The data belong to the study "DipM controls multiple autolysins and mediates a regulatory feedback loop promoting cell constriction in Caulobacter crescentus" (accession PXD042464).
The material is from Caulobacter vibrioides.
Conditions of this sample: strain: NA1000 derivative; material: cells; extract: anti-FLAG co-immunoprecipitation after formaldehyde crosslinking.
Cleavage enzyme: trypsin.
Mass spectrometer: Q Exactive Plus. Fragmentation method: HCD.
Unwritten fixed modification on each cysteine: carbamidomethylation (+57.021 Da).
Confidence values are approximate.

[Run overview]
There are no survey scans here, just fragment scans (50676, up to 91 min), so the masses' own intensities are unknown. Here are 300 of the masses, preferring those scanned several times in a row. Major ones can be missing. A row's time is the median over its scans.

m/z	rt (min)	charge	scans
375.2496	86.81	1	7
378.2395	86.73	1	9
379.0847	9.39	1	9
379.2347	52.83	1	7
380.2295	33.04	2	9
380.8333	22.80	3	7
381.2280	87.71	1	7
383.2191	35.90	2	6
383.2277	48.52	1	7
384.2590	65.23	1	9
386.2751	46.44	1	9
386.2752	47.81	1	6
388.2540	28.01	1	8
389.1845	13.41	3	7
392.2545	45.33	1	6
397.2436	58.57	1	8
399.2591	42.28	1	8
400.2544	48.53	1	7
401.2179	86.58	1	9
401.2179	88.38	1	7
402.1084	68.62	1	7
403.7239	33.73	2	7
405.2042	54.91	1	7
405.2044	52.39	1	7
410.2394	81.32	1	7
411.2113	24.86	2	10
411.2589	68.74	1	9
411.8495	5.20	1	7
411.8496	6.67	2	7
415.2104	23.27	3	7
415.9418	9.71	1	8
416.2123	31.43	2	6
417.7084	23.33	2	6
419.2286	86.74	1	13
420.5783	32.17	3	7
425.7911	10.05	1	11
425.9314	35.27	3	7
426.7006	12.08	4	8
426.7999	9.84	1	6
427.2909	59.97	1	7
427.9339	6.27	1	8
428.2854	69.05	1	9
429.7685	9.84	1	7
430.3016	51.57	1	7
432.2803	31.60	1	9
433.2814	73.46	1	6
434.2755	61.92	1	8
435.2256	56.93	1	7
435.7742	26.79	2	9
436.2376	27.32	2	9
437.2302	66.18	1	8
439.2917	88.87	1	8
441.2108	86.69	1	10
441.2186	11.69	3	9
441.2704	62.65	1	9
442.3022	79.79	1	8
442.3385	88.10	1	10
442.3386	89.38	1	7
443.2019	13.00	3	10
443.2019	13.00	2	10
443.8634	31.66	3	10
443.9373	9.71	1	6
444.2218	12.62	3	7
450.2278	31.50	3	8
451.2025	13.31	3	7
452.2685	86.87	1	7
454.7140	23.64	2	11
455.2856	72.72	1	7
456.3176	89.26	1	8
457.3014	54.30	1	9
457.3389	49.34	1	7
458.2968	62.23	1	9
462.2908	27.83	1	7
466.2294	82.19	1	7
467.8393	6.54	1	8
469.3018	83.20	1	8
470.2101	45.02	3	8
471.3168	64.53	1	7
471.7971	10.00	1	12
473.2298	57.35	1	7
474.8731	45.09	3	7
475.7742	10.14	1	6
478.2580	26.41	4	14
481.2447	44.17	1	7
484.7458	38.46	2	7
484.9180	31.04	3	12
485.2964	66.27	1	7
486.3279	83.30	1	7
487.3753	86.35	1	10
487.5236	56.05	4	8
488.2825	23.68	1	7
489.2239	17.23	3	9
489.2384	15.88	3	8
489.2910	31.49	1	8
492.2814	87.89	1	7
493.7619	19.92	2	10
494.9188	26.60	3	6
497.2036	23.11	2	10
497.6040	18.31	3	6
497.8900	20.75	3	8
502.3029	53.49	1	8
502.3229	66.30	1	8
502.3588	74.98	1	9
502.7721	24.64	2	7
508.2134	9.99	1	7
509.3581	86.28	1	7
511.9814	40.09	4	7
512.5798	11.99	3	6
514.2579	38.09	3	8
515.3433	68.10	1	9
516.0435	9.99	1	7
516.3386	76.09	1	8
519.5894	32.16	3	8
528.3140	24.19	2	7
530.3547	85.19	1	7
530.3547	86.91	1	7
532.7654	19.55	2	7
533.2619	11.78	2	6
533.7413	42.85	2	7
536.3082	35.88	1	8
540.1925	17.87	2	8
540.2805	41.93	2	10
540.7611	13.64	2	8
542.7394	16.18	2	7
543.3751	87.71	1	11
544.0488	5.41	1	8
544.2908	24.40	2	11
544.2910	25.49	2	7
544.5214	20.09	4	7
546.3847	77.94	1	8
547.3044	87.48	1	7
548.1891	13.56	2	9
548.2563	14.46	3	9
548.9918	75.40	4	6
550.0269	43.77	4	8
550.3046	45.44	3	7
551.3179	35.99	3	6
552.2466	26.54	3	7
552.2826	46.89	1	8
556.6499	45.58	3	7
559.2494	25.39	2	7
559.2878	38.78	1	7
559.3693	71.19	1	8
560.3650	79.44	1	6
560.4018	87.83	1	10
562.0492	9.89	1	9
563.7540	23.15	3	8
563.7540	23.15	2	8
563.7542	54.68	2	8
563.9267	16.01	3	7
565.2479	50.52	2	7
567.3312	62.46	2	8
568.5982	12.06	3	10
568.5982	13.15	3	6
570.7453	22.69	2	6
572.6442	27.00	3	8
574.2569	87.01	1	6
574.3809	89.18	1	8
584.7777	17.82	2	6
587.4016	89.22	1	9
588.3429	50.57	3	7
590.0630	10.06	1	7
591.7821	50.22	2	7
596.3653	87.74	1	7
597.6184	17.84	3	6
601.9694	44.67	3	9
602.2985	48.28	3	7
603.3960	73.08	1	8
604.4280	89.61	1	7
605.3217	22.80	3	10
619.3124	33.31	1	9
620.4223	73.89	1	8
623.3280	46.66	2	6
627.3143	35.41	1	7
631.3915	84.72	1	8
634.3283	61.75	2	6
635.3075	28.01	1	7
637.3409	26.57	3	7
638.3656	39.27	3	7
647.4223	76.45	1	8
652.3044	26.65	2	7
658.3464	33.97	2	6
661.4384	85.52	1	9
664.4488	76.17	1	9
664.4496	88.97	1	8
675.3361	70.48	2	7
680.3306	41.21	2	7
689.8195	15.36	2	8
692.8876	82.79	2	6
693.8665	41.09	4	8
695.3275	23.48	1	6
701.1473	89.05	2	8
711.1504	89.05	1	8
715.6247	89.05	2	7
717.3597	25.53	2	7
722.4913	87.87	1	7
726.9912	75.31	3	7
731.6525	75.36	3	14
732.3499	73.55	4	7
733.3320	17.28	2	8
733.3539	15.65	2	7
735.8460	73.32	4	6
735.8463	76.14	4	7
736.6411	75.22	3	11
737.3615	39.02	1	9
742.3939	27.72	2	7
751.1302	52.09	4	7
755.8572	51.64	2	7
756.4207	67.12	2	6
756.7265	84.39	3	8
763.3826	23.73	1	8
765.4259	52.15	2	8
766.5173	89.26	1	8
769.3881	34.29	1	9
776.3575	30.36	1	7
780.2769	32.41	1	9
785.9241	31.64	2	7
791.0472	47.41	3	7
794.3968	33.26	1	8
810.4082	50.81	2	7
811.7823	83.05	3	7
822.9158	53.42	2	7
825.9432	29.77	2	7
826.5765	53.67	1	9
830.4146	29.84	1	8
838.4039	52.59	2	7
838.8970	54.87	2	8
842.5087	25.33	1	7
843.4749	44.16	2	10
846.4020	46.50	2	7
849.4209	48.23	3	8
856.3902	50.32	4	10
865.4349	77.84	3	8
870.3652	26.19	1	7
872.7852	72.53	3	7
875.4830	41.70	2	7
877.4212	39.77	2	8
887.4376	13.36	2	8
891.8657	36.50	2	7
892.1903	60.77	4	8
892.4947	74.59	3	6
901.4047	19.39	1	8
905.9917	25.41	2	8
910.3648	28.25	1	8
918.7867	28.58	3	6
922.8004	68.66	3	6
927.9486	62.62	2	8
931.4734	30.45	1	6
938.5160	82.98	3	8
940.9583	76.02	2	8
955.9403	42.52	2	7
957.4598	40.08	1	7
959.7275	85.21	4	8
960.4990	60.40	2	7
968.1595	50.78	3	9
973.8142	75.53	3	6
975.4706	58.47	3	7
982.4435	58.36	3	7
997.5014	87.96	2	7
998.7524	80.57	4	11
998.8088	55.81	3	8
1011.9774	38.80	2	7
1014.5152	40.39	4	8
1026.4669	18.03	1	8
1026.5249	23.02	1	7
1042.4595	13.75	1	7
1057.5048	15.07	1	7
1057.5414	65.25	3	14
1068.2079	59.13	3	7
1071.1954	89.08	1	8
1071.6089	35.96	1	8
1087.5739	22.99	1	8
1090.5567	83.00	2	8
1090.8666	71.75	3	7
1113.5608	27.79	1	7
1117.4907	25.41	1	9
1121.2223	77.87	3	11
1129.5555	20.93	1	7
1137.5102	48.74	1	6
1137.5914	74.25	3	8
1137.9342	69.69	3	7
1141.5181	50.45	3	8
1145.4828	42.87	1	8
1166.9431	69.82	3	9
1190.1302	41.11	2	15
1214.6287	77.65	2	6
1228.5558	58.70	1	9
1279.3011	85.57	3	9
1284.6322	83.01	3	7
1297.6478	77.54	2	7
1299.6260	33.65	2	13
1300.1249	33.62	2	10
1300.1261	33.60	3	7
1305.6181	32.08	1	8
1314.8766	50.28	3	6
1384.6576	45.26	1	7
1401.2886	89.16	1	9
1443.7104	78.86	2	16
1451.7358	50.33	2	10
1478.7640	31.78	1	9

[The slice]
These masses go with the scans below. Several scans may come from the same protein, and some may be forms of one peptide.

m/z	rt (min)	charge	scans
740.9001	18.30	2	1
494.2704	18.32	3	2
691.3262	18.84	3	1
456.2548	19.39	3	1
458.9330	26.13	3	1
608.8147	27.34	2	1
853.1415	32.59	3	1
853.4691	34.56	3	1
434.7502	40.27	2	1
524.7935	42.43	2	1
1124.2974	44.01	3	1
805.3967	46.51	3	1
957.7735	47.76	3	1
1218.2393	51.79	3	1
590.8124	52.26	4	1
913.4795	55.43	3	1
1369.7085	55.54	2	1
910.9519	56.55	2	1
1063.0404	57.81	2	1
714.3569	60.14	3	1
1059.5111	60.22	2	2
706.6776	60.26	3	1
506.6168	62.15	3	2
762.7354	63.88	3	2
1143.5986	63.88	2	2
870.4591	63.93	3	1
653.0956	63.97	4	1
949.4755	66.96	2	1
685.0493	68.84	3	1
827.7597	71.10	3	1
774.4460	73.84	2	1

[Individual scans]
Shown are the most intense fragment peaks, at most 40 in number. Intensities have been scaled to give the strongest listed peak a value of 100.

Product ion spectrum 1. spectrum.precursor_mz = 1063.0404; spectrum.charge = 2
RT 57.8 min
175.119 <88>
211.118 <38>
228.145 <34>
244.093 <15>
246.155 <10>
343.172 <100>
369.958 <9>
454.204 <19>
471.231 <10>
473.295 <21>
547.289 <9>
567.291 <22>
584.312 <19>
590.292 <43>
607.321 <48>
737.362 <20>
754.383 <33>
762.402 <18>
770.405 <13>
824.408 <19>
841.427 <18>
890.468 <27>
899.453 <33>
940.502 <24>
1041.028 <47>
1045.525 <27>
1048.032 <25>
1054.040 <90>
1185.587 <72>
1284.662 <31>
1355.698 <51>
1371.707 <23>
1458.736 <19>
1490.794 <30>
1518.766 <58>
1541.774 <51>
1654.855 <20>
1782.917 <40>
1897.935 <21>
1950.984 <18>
Assignments: 175.119 y1 | 211.118 b2-NH3 | 228.145 b2 | 244.093 internal DQ | 343.172 b3 | 454.204 b4-NH3 | 471.231 b4 | 567.291 b5-NH3 | 584.312 b5 | 590.292 y5-NH3 | 607.321 y5 | 737.362 y6-NH3 | 754.383 y6 | 770.405 b6 | 824.408 b7-NH3 | 841.427 b7 | 940.502 b8 | 1054.040 prec-H2O^2 | 1185.587 y11 | 1284.662 y12 | 1355.698 y13 | 1371.707 b13 | 1518.766 b14 | 1541.774 y14 | 1654.855 y15 | 1782.917 y16 | 1897.935 y17 | 1950.984 b18
Sequence: ARDQIWAVGSSTVFPFSTR (near certain, 99%)
From: Phosphate-binding protein (CCNA_01583, A0A0H3C9T4)

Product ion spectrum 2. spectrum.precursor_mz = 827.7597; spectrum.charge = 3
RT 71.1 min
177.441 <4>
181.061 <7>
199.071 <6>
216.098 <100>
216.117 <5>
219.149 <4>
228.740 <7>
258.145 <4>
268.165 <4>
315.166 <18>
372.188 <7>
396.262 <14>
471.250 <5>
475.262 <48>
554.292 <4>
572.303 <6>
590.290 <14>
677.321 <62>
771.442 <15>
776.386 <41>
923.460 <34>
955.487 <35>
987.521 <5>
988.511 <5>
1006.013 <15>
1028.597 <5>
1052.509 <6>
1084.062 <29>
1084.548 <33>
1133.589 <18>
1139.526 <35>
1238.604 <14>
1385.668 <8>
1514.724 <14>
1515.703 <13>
Assignments: 199.071 b2-NH3 | 216.098 b2 | 258.145 internal KE | 268.165 internal PGL | 315.166 b3 | 372.188 b4 | 396.262 internal PGLK | 471.250 b5 | 475.262 y5 | 554.292 b6-H2O | 572.303 b6 | 590.290 y6 | 677.321 y7 | 776.386 y8 | 923.460 y9 | 955.487 y18^2 | 1006.013 y19^2 | 1052.509 y10 | 1084.062 y21^2 | 1133.589 y22^2 | 1139.526 y11 | 1238.604 y12 | 1385.668 y13 | 1514.724 y14
Sequence: SQVGVTPGLKEFVSEFVSDAATGR (near certain, 99%)
From: Phosphate-binding protein (CCNA_01583, A0A0H3C9T4)

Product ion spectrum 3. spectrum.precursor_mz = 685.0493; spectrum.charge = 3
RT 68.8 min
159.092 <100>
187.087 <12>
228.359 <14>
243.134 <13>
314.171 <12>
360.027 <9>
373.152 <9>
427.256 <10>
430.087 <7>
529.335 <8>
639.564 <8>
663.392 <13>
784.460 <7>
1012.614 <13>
Assignments: 159.092 W immonium | 243.134 internal IE | 314.171 internal ELA | 373.152 b3 | 427.256 internal IELA | 529.335 y5 | 663.392 y14^2 | 784.460 y16^2 | 1012.614 y11
Sequence: DAWIELAIEGGAGKLPTLAK (very likely, 90%)
From: Phosphate-binding protein (CCNA_01583, A0A0H3C9T4)

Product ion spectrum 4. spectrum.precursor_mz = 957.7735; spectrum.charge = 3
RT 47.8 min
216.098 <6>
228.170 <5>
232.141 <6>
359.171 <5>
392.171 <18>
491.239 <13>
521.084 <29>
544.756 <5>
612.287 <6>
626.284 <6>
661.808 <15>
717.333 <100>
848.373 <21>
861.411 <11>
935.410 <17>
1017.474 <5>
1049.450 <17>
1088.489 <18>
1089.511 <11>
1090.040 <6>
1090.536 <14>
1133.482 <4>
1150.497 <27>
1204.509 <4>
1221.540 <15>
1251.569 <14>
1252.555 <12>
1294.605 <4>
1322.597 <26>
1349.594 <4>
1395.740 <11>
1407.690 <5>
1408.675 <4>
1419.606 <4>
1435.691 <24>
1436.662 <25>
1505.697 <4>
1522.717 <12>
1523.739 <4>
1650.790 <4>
Assignments: 216.098 internal SQ | 232.141 y2 | 359.171 y6^2 | 392.171 y3 | 491.239 y4 | 544.756 b10^2 | 626.284 b11^2 | 661.808 b12^2 | 717.333 y6 | 848.373 y7 | 861.411 b16^2 | 935.410 y8 | 1017.474 b9 | 1049.450 y9 | 1133.482 y10-NH3 | 1150.497 y10 | 1204.509 y11-NH3 | 1221.540 y11 | 1251.569 b11 | 1294.605 a12 | 1322.597 b12 | 1349.594 y12 | 1407.690 a13 | 1419.606 y13-NH3 | 1435.691 b13 | 1505.697 b14-NH3 | 1522.717 b14 | 1650.790 b15
Sequence: MTAEGRLEEAYALSQATNSMPEVCGR (near certain, 99%)
From: Glutamate synthase (NADPH) small chain GltD (gltD, A0A0H3CCY2)

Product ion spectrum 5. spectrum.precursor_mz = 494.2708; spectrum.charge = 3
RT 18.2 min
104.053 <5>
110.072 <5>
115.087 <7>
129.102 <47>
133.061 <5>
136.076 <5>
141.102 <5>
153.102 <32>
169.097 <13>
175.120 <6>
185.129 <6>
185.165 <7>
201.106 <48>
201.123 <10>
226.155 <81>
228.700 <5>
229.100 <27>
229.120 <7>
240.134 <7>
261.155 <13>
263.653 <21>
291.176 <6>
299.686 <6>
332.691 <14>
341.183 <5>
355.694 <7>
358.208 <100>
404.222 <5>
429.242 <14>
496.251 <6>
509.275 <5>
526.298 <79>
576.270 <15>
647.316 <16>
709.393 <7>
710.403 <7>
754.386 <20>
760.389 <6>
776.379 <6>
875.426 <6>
Assignments: 104.053 M immonium | 133.061 y1 | 141.102 internal PA-CO | 169.097 internal PA | 185.129 internal AL | 201.106 internal PM-CO | 226.155 internal PK | 229.100 internal PM | 240.134 b2-NH3 | 261.155 y2 | 263.653 y5^2 | 341.183 y3-NH3 | 355.694 b7-NH3^2 | 358.208 y3 | 404.222 b8-NH3^2 | 429.242 y4 | 496.251 b5-NH3 | 509.275 y5-NH3 | 526.298 y5 | 709.393 b7-H2O | 754.386 y7
Sequence: QKANALTPMPAPKN (very likely, 90%)
From: Phosphate-binding protein (CCNA_01583, A0A0H3C9T4)

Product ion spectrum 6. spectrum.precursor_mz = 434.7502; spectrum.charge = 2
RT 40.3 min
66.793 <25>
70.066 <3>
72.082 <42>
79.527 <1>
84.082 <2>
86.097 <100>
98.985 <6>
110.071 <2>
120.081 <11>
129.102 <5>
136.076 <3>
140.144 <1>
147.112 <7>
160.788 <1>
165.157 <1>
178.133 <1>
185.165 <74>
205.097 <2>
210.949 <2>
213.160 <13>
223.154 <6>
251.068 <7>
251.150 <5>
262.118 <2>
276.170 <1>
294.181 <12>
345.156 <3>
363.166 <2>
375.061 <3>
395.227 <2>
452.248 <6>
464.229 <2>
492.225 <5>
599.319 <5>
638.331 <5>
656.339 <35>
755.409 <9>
Assignments: 72.082 V immonium | 84.082 K-NH3 immonium | 86.097 L/I immonium | 120.081 F immonium | 129.102 y1-H2O | 147.112 y1 | 185.165 a2 | 205.097 internal GF | 213.160 b2 | 262.118 internal GFG | 276.170 y2-H2O | 294.181 y2 | 363.166 internal GFGT | 395.227 y3 | 452.248 y4 | 599.319 y5 | 638.331 y6-H2O | 656.339 y6 | 755.409 y7
Sequence: LVGFGTFK (near certain, 99%)
From: DNA-binding protein HU (hup, B8GX11)

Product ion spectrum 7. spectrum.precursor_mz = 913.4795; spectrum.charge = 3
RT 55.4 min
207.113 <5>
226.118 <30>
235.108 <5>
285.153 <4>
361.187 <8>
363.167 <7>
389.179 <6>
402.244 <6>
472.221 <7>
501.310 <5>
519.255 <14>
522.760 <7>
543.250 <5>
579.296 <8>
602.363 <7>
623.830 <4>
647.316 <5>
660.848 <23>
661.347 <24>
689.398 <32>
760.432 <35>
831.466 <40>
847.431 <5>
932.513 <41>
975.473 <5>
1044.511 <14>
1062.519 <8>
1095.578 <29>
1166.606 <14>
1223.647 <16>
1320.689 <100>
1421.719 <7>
Assignments: 207.113 a2 | 226.118 internal PGA | 235.108 b2 | 285.153 internal QGV | 363.167 b3 | 389.179 internal PGAY | 402.244 y3 | 501.310 y4 | 519.255 b5 | 602.363 y5 | 647.316 b6 | 660.848 y13^2 | 661.347 y13^2 13C | 689.398 y6 | 760.432 y7 | 831.466 y8 | 847.431 b8 | 932.513 y9 | 975.473 b9 | 1044.511 b10-H2O | 1062.519 b10 | 1095.578 y10 | 1166.606 y11 | 1223.647 y12 | 1320.689 y13 | 1421.719 y14
Sequence: YAQGVQSLQSLAATPGAYTAASTVNLR (near certain, 99%)
From: 17 kDa surface antigen (CCNA_00359, A0A0H3C5P3)

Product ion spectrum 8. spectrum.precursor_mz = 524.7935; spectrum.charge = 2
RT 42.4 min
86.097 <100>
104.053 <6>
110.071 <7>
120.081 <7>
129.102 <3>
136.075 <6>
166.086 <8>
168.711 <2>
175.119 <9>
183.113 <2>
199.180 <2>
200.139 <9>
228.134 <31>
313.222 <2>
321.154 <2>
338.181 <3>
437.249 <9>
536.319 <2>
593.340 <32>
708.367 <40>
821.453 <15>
Assignments: 86.097 L/I immonium | 136.075 Y immonium | 175.119 y1 | 200.139 a3 | 228.134 b3 | 321.154 y2-NH3 | 338.181 y2 | 437.249 y3 | 536.319 y4 | 593.340 y5 | 708.367 y6 | 821.453 y7
Sequence: GGLLDGVVYR (near certain, 99%)
From: Fructose-1,6-bisphosphatase (glpX, A0A0H3C840)

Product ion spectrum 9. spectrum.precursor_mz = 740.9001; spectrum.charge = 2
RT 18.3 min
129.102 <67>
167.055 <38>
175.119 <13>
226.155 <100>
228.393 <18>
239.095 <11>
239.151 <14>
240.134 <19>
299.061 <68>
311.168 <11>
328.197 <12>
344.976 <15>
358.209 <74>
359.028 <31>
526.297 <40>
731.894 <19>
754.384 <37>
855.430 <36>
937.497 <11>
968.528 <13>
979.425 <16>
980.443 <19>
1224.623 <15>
Same neutral mass as scan 5, in a different charge state and at about the same time. Shared peaks include scan 5's y3, y5 and y7.
Assignments: 226.155 internal PK | 239.151 b2-H2O | 240.134 b2-NH3 | 311.168 b3-NH3 | 328.197 b3 | 358.209 y3 | 526.297 y5 | 731.894 prec-H2O^2 | 754.384 y7 | 855.430 y8 | 937.497 b9-H2O | 968.528 y9 | 1224.623 y12
Sequence: QKANALTPMPAPKN (near certain, 99%)
From: Phosphate-binding protein (CCNA_01583, A0A0H3C9T4)

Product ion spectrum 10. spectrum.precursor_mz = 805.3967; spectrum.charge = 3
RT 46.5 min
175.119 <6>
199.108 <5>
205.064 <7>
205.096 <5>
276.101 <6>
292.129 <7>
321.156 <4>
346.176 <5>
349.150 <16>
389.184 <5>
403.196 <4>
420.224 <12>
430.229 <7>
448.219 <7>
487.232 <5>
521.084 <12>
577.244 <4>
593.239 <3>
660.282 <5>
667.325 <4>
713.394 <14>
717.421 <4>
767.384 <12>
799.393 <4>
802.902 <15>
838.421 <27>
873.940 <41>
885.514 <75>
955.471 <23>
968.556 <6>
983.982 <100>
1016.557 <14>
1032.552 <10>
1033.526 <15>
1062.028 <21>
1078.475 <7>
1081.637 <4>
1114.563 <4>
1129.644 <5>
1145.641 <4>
Assignments: 175.119 y1 | 199.108 internal PT | 205.096 internal GF | 292.129 b3 | 321.156 a4 | 349.150 b4 | 420.224 a5 | 448.219 b5 | 487.232 b6-H2O | 667.325 y12^2 | 767.384 y14^2 | 799.393 prec-H2O^3 | 802.902 y15^2 | 838.421 y16^2 | 873.940 y17^2 | 955.471 y18^2 | 983.982 y19^2 | 1033.526 y20^2 | 1062.028 y21^2 | 1078.475 y10
Sequence: SGFGVGYAAASLVRPTGQMAASCR (very likely, 90%)
From: 17 kDa surface antigen (CCNA_00359, A0A0H3C5P3)

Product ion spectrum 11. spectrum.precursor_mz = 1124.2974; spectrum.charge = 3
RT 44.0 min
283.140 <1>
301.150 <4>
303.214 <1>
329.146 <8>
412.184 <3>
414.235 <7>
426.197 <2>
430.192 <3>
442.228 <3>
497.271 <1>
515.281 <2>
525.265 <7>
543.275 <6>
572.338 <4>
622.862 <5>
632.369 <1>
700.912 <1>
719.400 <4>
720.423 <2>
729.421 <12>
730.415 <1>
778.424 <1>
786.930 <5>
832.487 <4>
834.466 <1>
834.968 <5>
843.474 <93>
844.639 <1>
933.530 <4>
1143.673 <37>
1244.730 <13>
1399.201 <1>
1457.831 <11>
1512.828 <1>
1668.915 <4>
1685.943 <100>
Assignments: none
Sequence: unassigned

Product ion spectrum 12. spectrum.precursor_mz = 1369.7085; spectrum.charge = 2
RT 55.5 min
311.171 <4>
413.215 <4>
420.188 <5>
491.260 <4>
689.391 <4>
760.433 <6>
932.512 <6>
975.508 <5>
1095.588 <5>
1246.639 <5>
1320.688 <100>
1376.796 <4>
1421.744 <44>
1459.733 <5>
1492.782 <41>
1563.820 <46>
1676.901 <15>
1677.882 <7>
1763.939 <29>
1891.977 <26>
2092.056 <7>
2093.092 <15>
The same neutral mass as scan 7, in a different charge state and at about the same time. The peaks in common include that scan's y6, y7, y9, y10, y13 and y14.
Assignments: 413.215 internal QGVQ | 420.188 b4 | 689.391 y6 | 760.433 y7 | 932.512 y9 | 975.508 b9 | 1095.588 y10 | 1246.639 b12 | 1320.688 y13 | 1421.744 y14 | 1492.782 y15 | 1563.820 y16 | 1676.901 y17 | 1763.939 y18 | 1891.977 y19
Sequence: YAQGVQSLQSLAATPGAYTAASTVNLR (very likely, 90%)
From: 17 kDa surface antigen (CCNA_00359, A0A0H3C5P3)

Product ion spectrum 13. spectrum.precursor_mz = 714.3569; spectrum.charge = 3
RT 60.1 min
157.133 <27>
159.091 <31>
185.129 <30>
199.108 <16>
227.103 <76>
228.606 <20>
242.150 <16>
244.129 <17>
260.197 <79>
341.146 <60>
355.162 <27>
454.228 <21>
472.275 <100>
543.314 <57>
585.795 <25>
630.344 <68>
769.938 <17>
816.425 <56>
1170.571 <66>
Assignments: 157.133 a2 | 159.091 W immonium | 185.129 b2 | 199.108 internal EP-CO | 227.103 internal EP | 242.150 b3 | 260.197 y2 | 341.146 internal PEN | 355.162 internal PEQ | 454.228 internal PENL | 472.275 y4 | 543.314 y5 | 585.795 y10^2 | 630.344 y6 | 816.425 y7 | 1170.571 y10
Sequence: ALGFEPENLPEQWSAPDLK (very likely, 90%)
From: Glutamate synthase (NADPH) small chain GltD (gltD, A0A0H3CCY2)

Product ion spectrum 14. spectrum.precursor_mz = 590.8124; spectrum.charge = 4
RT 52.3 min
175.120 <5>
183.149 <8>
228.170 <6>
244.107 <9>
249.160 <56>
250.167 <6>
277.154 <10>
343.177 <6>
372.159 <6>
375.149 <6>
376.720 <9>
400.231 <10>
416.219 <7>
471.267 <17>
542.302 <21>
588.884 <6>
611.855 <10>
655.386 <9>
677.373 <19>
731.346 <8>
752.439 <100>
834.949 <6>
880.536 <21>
Assignments: 175.120 y1 | 228.170 internal VK | 244.107 internal GW | 249.160 a2 | 277.154 b2 | 343.177 internal GWV | 375.149 internal MGW | 376.720 y8^2 | 400.231 y4 | 471.267 y5 | 542.302 y6 | 611.855 y12^2 | 655.386 y7 | 677.373 y13^2 | 752.439 y8 | 834.949 y15^2 | 880.536 y9
Sequence: YLTDKAWEMGWVKPLAAGPAR (near certain, 99%)
From: Glutamate synthase (NADPH) small chain GltD (gltD, A0A0H3CCY2)

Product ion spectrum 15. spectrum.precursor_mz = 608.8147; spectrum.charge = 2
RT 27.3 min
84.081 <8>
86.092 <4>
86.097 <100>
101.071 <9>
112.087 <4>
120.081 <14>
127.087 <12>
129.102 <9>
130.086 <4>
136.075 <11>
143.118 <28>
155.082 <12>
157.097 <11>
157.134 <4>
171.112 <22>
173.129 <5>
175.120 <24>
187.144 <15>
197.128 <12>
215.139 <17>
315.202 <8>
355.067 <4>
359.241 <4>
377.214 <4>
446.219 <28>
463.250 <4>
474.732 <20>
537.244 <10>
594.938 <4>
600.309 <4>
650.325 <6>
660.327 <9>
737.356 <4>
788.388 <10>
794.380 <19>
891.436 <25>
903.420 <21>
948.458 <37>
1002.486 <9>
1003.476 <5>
Assignments: 86.097 L/I immonium | 101.071 Q immonium | 112.087 R-NH3 immonium | 175.120 y1 | 187.144 a2 | 197.128 b2-H2O | 215.139 b2 | 359.241 y3 | 600.309 prec-NH3^2 | 660.327 y6 | 788.388 y7 | 903.420 y8 | 1002.486 y9
Sequence: LTVDQADDALR (near certain, 99%)
From: Patatin family phospholipase domain protein (CCNA_03602, A0A0H3CCM4)

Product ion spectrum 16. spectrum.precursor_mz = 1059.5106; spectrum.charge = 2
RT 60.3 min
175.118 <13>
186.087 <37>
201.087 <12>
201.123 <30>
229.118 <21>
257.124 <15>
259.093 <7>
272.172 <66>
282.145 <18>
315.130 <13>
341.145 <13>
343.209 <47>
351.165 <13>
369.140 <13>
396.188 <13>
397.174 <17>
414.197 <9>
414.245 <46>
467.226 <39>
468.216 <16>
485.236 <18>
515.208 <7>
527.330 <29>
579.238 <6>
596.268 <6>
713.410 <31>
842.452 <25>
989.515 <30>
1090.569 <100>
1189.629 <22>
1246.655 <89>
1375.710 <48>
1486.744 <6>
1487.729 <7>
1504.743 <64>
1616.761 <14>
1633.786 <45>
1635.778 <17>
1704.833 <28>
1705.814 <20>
Assignments: 175.118 y1 | 186.087 internal AN | 201.087 internal AE | 201.123 a2 | 229.118 b2 | 257.124 internal ANA | 259.093 internal EE | 272.172 y2 | 282.145 b3-H2O | 315.130 internal NAE | 343.209 y3 | 396.188 b4-H2O | 397.174 b4-NH3 | 414.197 b4 | 414.245 y4 | 467.226 b5-H2O | 485.236 b5 | 527.330 y5 | 596.268 b6-H2O | 713.410 y6 | 842.452 y7 | 989.515 y8 | 1090.569 y9 | 1189.629 y10 | 1246.655 y11 | 1375.710 y12 | 1486.744 y13-H2O | 1487.729 y13-NH3 | 1504.743 y13 | 1616.761 y14-NH3 | 1633.786 y14 | 1704.833 y15
Sequence: EVANAEEEGVTFEWLAAPR (near certain, 99%)
From: Glutamate synthase (NADPH) small chain GltD (gltD, A0A0H3CCY2)

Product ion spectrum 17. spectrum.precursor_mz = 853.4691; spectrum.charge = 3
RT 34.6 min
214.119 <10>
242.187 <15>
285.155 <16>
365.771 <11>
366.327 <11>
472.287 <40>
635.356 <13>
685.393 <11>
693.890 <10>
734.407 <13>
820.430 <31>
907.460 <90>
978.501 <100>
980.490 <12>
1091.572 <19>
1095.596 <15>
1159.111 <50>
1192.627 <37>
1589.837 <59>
Assignments: 242.187 b2 | 472.287 y4 | 635.356 y5 | 685.393 b7 | 734.407 b15^2 | 820.430 y7 | 907.460 y8 | 978.501 y9 | 1091.572 y10 | 1159.111 y23^2 | 1192.627 y11 | 1589.837 y15
Sequence: IKGASIN(+0.98)GVKPTAQTIASGQYPLSR (likely, 80%)
From: Phosphate-binding protein (CCNA_01583, A0A0H3C9T4), if the peptide is right

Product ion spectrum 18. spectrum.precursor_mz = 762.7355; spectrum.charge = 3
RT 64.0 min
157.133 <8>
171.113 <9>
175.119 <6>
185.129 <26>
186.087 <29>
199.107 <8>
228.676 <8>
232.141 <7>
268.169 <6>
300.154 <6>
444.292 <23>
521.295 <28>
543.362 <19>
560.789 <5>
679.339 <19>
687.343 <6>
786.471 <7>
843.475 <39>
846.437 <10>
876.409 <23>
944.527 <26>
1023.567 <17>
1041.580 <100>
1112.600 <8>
Assignments: 157.133 a2 | 171.113 internal IG | 175.119 y1 | 185.129 b2 | 186.087 internal GQ | 199.107 internal PT | 232.141 y2 | 300.154 internal DAI | 444.292 y4 | 521.295 y10^2 | 543.362 y5 | 786.471 y7 | 843.475 y8 | 876.409 b9 | 944.527 y9 | 1023.567 y10-H2O | 1041.580 y10
Sequence: LAAGETFDAIGQAPTGGWVLVGR (near certain, 99%)
From: 17 kDa surface antigen (CCNA_00359, A0A0H3C5P3)

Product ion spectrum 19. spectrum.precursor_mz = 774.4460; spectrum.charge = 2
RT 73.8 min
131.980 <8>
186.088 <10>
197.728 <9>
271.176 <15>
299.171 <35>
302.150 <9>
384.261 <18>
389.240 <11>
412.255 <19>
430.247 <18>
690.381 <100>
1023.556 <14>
Assignments: 186.088 b3 | 271.176 a4 | 299.171 b4 | 302.150 internal PGF | 384.261 a5 | 389.240 y3 | 412.255 b5 | 430.247 internal PGFK | 690.381 y6 | 1023.556 y9
Sequence: AGGLLIYGIPGFKLE (very likely, 90%)
From: Glutamate synthase (NADPH) small chain GltD (gltD, A0A0H3CCY2)

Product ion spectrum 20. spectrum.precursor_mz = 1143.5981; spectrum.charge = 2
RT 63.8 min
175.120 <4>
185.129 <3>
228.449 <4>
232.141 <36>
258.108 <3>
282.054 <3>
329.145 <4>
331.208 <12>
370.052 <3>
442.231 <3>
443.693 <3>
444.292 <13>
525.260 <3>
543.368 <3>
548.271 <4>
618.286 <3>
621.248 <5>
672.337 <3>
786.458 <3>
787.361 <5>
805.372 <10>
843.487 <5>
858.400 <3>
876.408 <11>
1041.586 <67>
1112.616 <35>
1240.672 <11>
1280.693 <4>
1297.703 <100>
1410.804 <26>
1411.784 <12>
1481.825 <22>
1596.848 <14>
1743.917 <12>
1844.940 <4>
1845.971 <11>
Same neutral mass as scan 18, in a different charge state and at about the same time. Shared peaks include that scan's b9, y1, y2, y4, y5, y7, y8 and y10.
Assignments: 175.120 y1 | 185.129 b2 | 232.141 y2 | 258.108 internal AGE | 329.145 internal AAGE | 331.208 y3 | 442.231 b5 | 444.292 y4 | 525.260 b6-H2O | 543.368 y5 | 672.337 b7-H2O | 786.458 y7 | 787.361 b8-H2O | 805.372 b8 | 843.487 y8 | 858.400 b9-H2O | 876.408 b9 | 1041.586 y10 | 1112.616 y11 | 1240.672 y12 | 1280.693 y13-NH3 | 1297.703 y13 | 1410.804 y14 | 1481.825 y15 | 1596.848 y16 | 1743.917 y17 | 1844.940 y18
Sequence: LAAGETFDAIGQAPTGGWVLVGR (near certain, 99%)
From: 17 kDa surface antigen (CCNA_00359, A0A0H3C5P3)

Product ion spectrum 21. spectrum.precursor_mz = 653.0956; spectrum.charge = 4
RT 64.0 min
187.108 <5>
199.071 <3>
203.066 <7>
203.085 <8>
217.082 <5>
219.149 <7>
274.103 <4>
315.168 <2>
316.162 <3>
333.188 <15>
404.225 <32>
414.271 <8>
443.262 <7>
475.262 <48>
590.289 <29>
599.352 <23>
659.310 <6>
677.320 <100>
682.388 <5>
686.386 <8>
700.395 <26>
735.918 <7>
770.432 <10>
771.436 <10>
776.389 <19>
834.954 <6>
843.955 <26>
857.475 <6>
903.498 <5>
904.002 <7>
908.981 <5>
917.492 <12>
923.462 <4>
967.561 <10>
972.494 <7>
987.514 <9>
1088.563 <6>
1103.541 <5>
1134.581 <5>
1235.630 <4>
Relative to scan 2, the neutral mass is about 128.10 Da heavier. Shared peaks include that scan's y5, y6, y7, y8 and y9. Moved by the same mass: that scan's b3 to 443.262 (b4 here), b5 to 599.352 (b6 here), b6 to 700.395 (b7 here).
Assignments: 187.108 internal VS | 199.071 internal SE-H2O | 203.066 internal SD | 217.082 internal SE | 274.103 internal SDA | 315.168 internal SQV | 316.162 y3-NH3 | 333.188 y3 | 404.225 y4 | 443.262 b4 | 475.262 y5 | 590.289 y6 | 599.352 b6 | 659.310 y7-H2O | 677.320 y7 | 682.388 b7-H2O | 686.386 b13^2 | 700.395 b7 | 735.918 b14^2 | 770.432 b15-H2O^2 | 776.389 y8 | 834.954 b16-H2O^2 | 843.955 b16^2 | 908.981 b17-NH3^2 | 917.492 b17^2 | 923.462 y9 | 967.561 b10
Sequence: KSQVGVTPGLKEFVSEFVSDAATGR (near certain, 99%)
From: Phosphate-binding protein (CCNA_01583, A0A0H3C9T4)
Apparently also in the isolation window: MAMDSLQDPVAK (2+), giving 203.085 b2 | 414.271 y4 | 857.475 y8 | 972.494 y9 | 1103.541 y10

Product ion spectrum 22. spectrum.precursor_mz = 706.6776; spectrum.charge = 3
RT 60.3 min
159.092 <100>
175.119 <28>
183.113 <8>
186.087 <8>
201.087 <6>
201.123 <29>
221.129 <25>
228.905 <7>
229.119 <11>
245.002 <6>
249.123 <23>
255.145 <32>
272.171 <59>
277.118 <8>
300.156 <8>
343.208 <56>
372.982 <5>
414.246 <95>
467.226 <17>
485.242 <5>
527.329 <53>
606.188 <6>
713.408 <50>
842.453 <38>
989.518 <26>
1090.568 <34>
The same neutral mass as scan 16, in a different charge state and at about the same time. The peaks in common include scan 16's y2, y3, y4, y5, y6, y7, y8 and y9.
Assignments: 159.092 W immonium | 175.119 y1 | 186.087 internal AN | 201.087 internal AE | 201.123 a2 | 221.129 internal TF-CO | 229.119 b2 | 249.123 internal TF | 255.145 y2-NH3 | 272.171 y2 | 277.118 internal FE | 300.156 b3 | 343.208 y3 | 414.246 y4 | 467.226 b5-H2O | 527.329 y5 | 713.408 y6 | 842.453 y7 | 989.518 y8 | 1090.568 y9
Sequence: EVANAEEEGVTFEWLAAPR (near certain, 99%)
From: Glutamate synthase (NADPH) small chain GltD (gltD, A0A0H3CCY2)

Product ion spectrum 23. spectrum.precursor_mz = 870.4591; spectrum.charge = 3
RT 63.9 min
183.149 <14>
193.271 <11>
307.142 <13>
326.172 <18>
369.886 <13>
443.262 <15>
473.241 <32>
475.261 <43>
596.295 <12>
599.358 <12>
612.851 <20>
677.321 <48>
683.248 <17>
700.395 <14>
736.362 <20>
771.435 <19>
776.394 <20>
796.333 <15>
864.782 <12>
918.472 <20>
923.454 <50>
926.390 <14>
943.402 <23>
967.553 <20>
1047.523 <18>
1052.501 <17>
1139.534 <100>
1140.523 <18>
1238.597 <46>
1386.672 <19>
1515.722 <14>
The same neutral mass as scan 21, in a different charge state and at about the same time. Shared peaks include that scan's b4, b6, b7, b10, y5, y7, y8 and y9.
Assignments: 443.262 b4 | 475.261 y5 | 599.358 b6 | 612.851 b12^2 | 677.321 y7 | 700.395 b7 | 776.394 y8 | 864.782 prec-NH3^3 | 923.454 y9 | 967.553 b10 | 1052.501 y10 | 1139.534 y11 | 1238.597 y12
Sequence: KSQVGVTPGLKEFVSEFVSDAATGR (near certain, 99%)
From: Phosphate-binding protein (CCNA_01583, A0A0H3C9T4)

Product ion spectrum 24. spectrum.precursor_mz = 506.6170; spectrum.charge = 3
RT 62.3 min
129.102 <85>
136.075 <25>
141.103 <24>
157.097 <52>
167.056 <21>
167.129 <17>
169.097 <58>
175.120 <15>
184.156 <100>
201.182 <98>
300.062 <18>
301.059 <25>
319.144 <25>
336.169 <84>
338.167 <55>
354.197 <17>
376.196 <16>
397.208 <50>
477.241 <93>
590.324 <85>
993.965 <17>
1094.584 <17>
Assignments: 129.102 a2 | 136.075 Y immonium | 157.097 b2 | 175.120 y1 | 376.196 y3 | 397.208 internal PALD | 477.241 y4 | 590.324 y5 | 1094.584 y9
Sequence: GVVPALDYLITSNR (very likely, 90%)
From: Glutamate synthase (NADPH) small chain GltD (gltD, A0A0H3CCY2)

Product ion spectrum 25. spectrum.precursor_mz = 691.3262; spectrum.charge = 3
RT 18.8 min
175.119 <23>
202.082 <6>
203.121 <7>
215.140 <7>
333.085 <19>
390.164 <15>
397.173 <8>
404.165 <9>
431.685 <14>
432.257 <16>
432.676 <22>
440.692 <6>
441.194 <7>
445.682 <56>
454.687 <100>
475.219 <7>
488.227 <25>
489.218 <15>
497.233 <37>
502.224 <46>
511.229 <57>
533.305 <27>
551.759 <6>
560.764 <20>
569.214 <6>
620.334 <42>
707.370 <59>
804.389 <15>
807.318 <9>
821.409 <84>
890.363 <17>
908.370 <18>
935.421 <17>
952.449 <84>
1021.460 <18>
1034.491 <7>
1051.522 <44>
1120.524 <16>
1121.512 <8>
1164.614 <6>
Assignments: 175.119 y1 | 202.082 internal NS | 215.140 internal TL | 333.085 b3 | 390.164 internal NSST | 404.165 b7^2 | 432.257 y4 | 445.682 b8-H2O^2 | 454.687 b8^2 | 502.224 b9-H2O^2 | 511.229 b9^2 | 533.305 y5 | 551.759 b10-H2O^2 | 560.764 b10^2 | 569.214 b5 | 620.334 y6 | 707.370 y7 | 804.389 y8-NH3 | 807.318 b7 | 821.409 y8 | 890.363 b8-H2O | 908.370 b8 | 935.421 y9-NH3 | 952.449 y9 | 1021.460 b9 | 1034.491 y10-NH3 | 1051.522 y10 | 1120.524 b10 | 1164.614 y11
Sequence: DGCVHTHTLVMNSSTGTVR (near certain, 99%)
From: Fructose-1,6-bisphosphatase (glpX, A0A0H3C840)

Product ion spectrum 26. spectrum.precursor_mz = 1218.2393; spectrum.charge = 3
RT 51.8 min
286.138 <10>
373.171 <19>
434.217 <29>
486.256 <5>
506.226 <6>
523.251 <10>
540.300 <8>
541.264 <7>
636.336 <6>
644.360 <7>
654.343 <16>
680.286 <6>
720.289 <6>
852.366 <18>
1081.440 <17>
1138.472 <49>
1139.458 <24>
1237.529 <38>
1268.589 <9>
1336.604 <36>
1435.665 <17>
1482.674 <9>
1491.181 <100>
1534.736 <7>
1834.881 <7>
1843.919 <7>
Assignments: 286.138 internal LGD | 373.171 internal SLGD | 434.217 y3 | 486.256 b5 | 654.343 b7-H2O | 680.286 y5 | 852.366 y7 | 1081.440 y10 | 1237.529 y12 | 1336.604 y13 | 1435.665 y14 | 1482.674 y29-NH3^2 | 1491.181 y29^2 | 1534.736 y15 | 1834.881 y18
Sequence: LSLGDSVPAYDSGELNAEGKDVVVVGGGDTAMDCVR (very likely, 90%)
From: Glutamate synthase (NADPH) small chain GltD (gltD, A0A0H3CCY2)

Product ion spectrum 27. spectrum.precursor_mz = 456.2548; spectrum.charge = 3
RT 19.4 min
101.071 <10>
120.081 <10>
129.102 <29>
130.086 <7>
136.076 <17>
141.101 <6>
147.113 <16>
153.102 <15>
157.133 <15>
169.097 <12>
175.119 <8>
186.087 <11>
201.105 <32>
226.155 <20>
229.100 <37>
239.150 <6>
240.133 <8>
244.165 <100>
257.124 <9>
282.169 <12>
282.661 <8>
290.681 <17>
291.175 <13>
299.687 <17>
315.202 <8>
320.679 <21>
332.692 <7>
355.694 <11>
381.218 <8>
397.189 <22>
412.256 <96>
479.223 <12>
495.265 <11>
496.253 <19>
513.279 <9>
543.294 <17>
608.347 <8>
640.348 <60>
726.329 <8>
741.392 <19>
Relative to scan 9, this peptide measures about 114.04 Da lighter. Moved by the same mass: that scan's y3 to 244.165 (y2 here), y5 to 412.256 (y4 here), y7 to 640.348 (y6 here), y8 to 741.392 (y7 here).
Assignments: 101.071 a1 | 120.081 b2-H2O^2 | 129.102 y1-H2O | 130.086 y1-NH3 | 141.101 internal PA-CO | 147.113 y1 | 169.097 internal PA | 186.087 internal AN | 201.105 internal PM-CO | 226.155 y2-H2O | 229.100 internal PM | 239.150 b2-H2O | 240.133 b2-NH3 | 244.165 y2 | 257.124 internal ANA | 315.202 y3 | 320.679 y6^2 | 355.694 b7-NH3^2 | 397.189 internal PMPA | 412.256 y4 | 495.265 b5-H2O | 496.253 b5-NH3 | 513.279 b5 | 543.294 y5 | 608.347 b6-H2O | 640.348 y6 | 741.392 y7
Sequence: QKANALTPMPAPK (near certain, 99%)
From: Phosphate-binding protein (CCNA_01583, A0A0H3C9T4)

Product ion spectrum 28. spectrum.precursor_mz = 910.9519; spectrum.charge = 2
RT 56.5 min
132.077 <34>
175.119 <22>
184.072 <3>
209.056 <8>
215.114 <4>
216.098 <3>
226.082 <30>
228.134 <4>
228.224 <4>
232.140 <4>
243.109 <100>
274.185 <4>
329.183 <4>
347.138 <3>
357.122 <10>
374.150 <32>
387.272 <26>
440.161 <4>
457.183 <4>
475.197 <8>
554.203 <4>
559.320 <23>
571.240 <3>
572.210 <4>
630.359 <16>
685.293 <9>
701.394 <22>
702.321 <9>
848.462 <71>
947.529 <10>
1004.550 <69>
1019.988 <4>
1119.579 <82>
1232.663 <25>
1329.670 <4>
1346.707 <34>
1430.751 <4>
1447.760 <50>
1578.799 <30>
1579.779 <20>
Assignments: 175.119 y1 | 215.114 a2 | 216.098 internal TN | 226.082 b2-NH3 | 228.134 internal NL | 243.109 b2 | 274.185 y2 | 329.183 internal TNL | 347.138 internal MTN | 357.122 b3-NH3 | 374.150 b3 | 387.272 y3 | 457.183 b4-H2O | 475.197 b4 | 559.320 y5 | 572.210 b5-NH3 | 630.359 y6 | 685.293 b6-NH3 | 701.394 y7 | 702.321 b6 | 848.462 y8 | 947.529 y9 | 1004.550 y10 | 1119.579 y11 | 1232.663 y12 | 1329.670 y13-NH3 | 1346.707 y13 | 1447.760 y14 | 1578.799 y15
Sequence: NQMTNLDGVFAAGDIVR (near certain, 99%)
From: Glutamate synthase (NADPH) small chain GltD (gltD, A0A0H3CCY2)

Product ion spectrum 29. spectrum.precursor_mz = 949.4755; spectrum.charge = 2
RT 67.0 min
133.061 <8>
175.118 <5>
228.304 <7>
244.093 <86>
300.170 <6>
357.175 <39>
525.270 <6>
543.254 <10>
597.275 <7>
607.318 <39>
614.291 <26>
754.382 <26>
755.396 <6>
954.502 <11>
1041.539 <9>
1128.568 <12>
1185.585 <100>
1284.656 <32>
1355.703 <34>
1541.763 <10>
Relative to scan 1, this peptide measures about 227.13 Da lighter. Shared peaks include scan 1's y1, y5, y6, y11, y12, y13 and y14. Shifted by that mass: scan 1's b5 to 357.175 (b3 here), b7 to 614.291 (b5 here).
Assignments: 175.118 y1 | 244.093 b2 | 300.170 internal IW | 357.175 b3 | 543.254 b4 | 607.318 y5 | 614.291 b5 | 754.382 y6 | 954.502 y8 | 1041.539 y9 | 1128.568 y10 | 1185.585 y11 | 1284.656 y12 | 1355.703 y13 | 1541.763 y14
Sequence: DQIWAVGSSTVFPFSTR (near certain, 99%)
From: Phosphate-binding protein (CCNA_01583, A0A0H3C9T4)

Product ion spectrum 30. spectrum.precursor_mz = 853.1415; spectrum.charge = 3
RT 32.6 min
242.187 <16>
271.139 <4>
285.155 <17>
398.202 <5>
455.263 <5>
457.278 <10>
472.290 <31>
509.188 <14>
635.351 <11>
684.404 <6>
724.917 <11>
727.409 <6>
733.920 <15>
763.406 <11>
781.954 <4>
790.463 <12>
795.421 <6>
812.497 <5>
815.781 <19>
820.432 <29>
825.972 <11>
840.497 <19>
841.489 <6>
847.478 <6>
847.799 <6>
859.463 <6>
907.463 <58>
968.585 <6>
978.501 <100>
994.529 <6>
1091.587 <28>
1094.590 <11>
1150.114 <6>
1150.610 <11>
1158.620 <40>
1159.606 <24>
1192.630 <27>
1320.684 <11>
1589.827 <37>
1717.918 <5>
Assignments: 242.187 b2 | 271.139 internal NGV | 285.155 internal ING | 398.202 internal PTAQ | 455.263 y4-NH3 | 457.278 b5 | 472.290 y4 | 635.351 y5 | 684.404 b7 | 724.917 b15-H2O^2 | 733.920 b15^2 | 763.406 y6 | 781.954 b16-NH3^2 | 790.463 b16^2 | 795.421 y15^2 | 812.497 a9 | 820.432 y7 | 825.972 b17^2 | 840.497 b9 | 859.463 y16^2 | 907.463 y8 | 968.585 b10 | 978.501 y9 | 994.529 y19^2 | 1091.587 y10 | 1094.590 y21^2 | 1150.114 y23-NH3^2 | 1150.610 y23-NH3^2 13C | 1158.620 y23^2 | 1192.630 y11 | 1320.684 y12 | 1589.827 y15 | 1717.918 y16
Sequence: IKGASINGVKPTAQTIASGQYPLSR (near certain, 99%)
From: Phosphate-binding protein (CCNA_01583, A0A0H3C9T4)

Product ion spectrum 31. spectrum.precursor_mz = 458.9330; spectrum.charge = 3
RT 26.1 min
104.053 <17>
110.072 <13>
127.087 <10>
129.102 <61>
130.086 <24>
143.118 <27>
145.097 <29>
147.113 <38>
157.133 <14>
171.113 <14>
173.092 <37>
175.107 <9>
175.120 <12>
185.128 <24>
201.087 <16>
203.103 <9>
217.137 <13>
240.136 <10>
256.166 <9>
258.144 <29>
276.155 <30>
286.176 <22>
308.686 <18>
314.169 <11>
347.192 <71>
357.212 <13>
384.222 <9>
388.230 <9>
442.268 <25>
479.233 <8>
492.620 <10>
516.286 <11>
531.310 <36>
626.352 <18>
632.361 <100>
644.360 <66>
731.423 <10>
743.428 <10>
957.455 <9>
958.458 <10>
Assignments: 129.102 y1-H2O | 130.086 y1-NH3 | 145.097 internal TA-CO | 147.113 y1 | 157.133 internal AI-CO | 173.092 internal TA | 175.107 a2 | 185.128 internal AI | 201.087 internal AE | 203.103 b2 | 256.166 internal AIA | 258.144 y2-H2O | 276.155 y2 | 286.176 internal TAI | 314.169 b3-NH3 | 347.192 y3 | 357.212 y7-H2O^2 | 384.222 b4-H2O | 442.268 y4-H2O | 531.310 y5 | 626.352 b6-H2O | 632.361 y6 | 644.360 b6 | 731.423 y7 | 743.428 b7
Sequence: TTKAELVTAIAEK (near certain, 99%)
From: DNA-binding protein HU (hup, B8GX11)

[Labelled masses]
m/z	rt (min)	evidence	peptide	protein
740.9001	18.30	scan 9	QKANALTPMPAPKN	Phosphate-binding protein (A0A0H3C9T4)
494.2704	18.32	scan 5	QKANALTPMPAPKN	Phosphate-binding protein (A0A0H3C9T4)
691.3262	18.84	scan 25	DGCVHTHTLVMNSSTGTVR	glpX
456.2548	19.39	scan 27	QKANALTPMPAPK	Phosphate-binding protein (A0A0H3C9T4)
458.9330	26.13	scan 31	TTKAELVTAIAEK	hup
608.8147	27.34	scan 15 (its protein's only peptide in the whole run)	LTVDQADDALR	Patatin family phospholipase domain protein (A0A0H3CCM4) (rests on one peptide)
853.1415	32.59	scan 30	IKGASINGVKPTAQTIASGQYPLSR	Phosphate-binding protein (A0A0H3C9T4)
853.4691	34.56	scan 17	IKGASIN(+0.98)GVKPTAQTIASGQYPLSR (uncertain)	Phosphate-binding protein (A0A0H3C9T4), if the peptide is right
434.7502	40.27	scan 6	LVGFGTFK	hup
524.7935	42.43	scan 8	GGLLDGVVYR	glpX
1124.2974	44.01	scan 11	unassigned	-
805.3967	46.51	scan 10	SGFGVGYAAASLVRPTGQMAASCR	17 kDa surface antigen (A0A0H3C5P3)
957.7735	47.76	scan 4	MTAEGRLEEAYALSQATNSMPEVCGR	gltD
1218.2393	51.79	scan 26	LSLGDSVPAYDSGELNAEGKDVVVVGGGDTAMDCVR	gltD
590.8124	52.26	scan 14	YLTDKAWEMGWVKPLAAGPAR	gltD
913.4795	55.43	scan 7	YAQGVQSLQSLAATPGAYTAASTVNLR	17 kDa surface antigen (A0A0H3C5P3)
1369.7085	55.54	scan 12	YAQGVQSLQSLAATPGAYTAASTVNLR	17 kDa surface antigen (A0A0H3C5P3)
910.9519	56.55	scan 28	NQMTNLDGVFAAGDIVR	gltD
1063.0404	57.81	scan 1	ARDQIWAVGSSTVFPFSTR	Phosphate-binding protein (A0A0H3C9T4)
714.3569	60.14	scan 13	ALGFEPENLPEQWSAPDLK	gltD
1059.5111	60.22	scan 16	EVANAEEEGVTFEWLAAPR	gltD
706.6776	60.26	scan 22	EVANAEEEGVTFEWLAAPR	gltD
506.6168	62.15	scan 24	GVVPALDYLITSNR	gltD
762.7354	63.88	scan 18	LAAGETFDAIGQAPTGGWVLVGR	17 kDa surface antigen (A0A0H3C5P3)
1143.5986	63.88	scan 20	LAAGETFDAIGQAPTGGWVLVGR	17 kDa surface antigen (A0A0H3C5P3)
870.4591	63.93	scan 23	KSQVGVTPGLKEFVSEFVSDAATGR	Phosphate-binding protein (A0A0H3C9T4)
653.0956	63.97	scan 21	KSQVGVTPGLKEFVSEFVSDAATGR	Phosphate-binding protein (A0A0H3C9T4)
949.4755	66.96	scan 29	DQIWAVGSSTVFPFSTR	Phosphate-binding protein (A0A0H3C9T4)
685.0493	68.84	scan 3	DAWIELAIEGGAGKLPTLAK	Phosphate-binding protein (A0A0H3C9T4)
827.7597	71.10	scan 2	SQVGVTPGLKEFVSEFVSDAATGR	Phosphate-binding protein (A0A0H3C9T4)
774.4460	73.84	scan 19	AGGLLIYGIPGFKLE	gltD

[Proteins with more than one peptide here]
- Scans 1, 2, 3, 5, 9, 21, 23, 27, 29 and 30: 8 peptides of Phosphate-binding protein (CCNA_01583, A0A0H3C9T4). These scans cover residues 23-41, 178-197, 255-279, 287-311 and 333-346 of its 346 residues. Scan 17 may belong here too.
- Scans 4, 13, 14, 16, 19, 22, 24, 26 and 28: 8 peptides of Glutamate synthase (NADPH) small chain GltD (gltD, A0A0H3CCY2). These scans cover residues 71-96, 126-146, 182-196, 257-306, 333-351, 399-417 and 430-446 of its 481 residues.
- Scans 6 and 31: 2 peptides of DNA-binding protein HU (hup, B8GX11). These scans cover residues 2-14 and 45-52 of its 92 residues.
- Scans 7, 10, 12, 18 and 20: 3 peptides of 17 kDa surface antigen (CCNA_00359, A0A0H3C5P3). These scans cover residues 147-173 and 186-232 of its 265 residues.
- Scans 8 and 25: 2 peptides of Fructose-1,6-bisphosphatase (glpX, A0A0H3C840). These scans cover residues 281-309 of its 317 residues.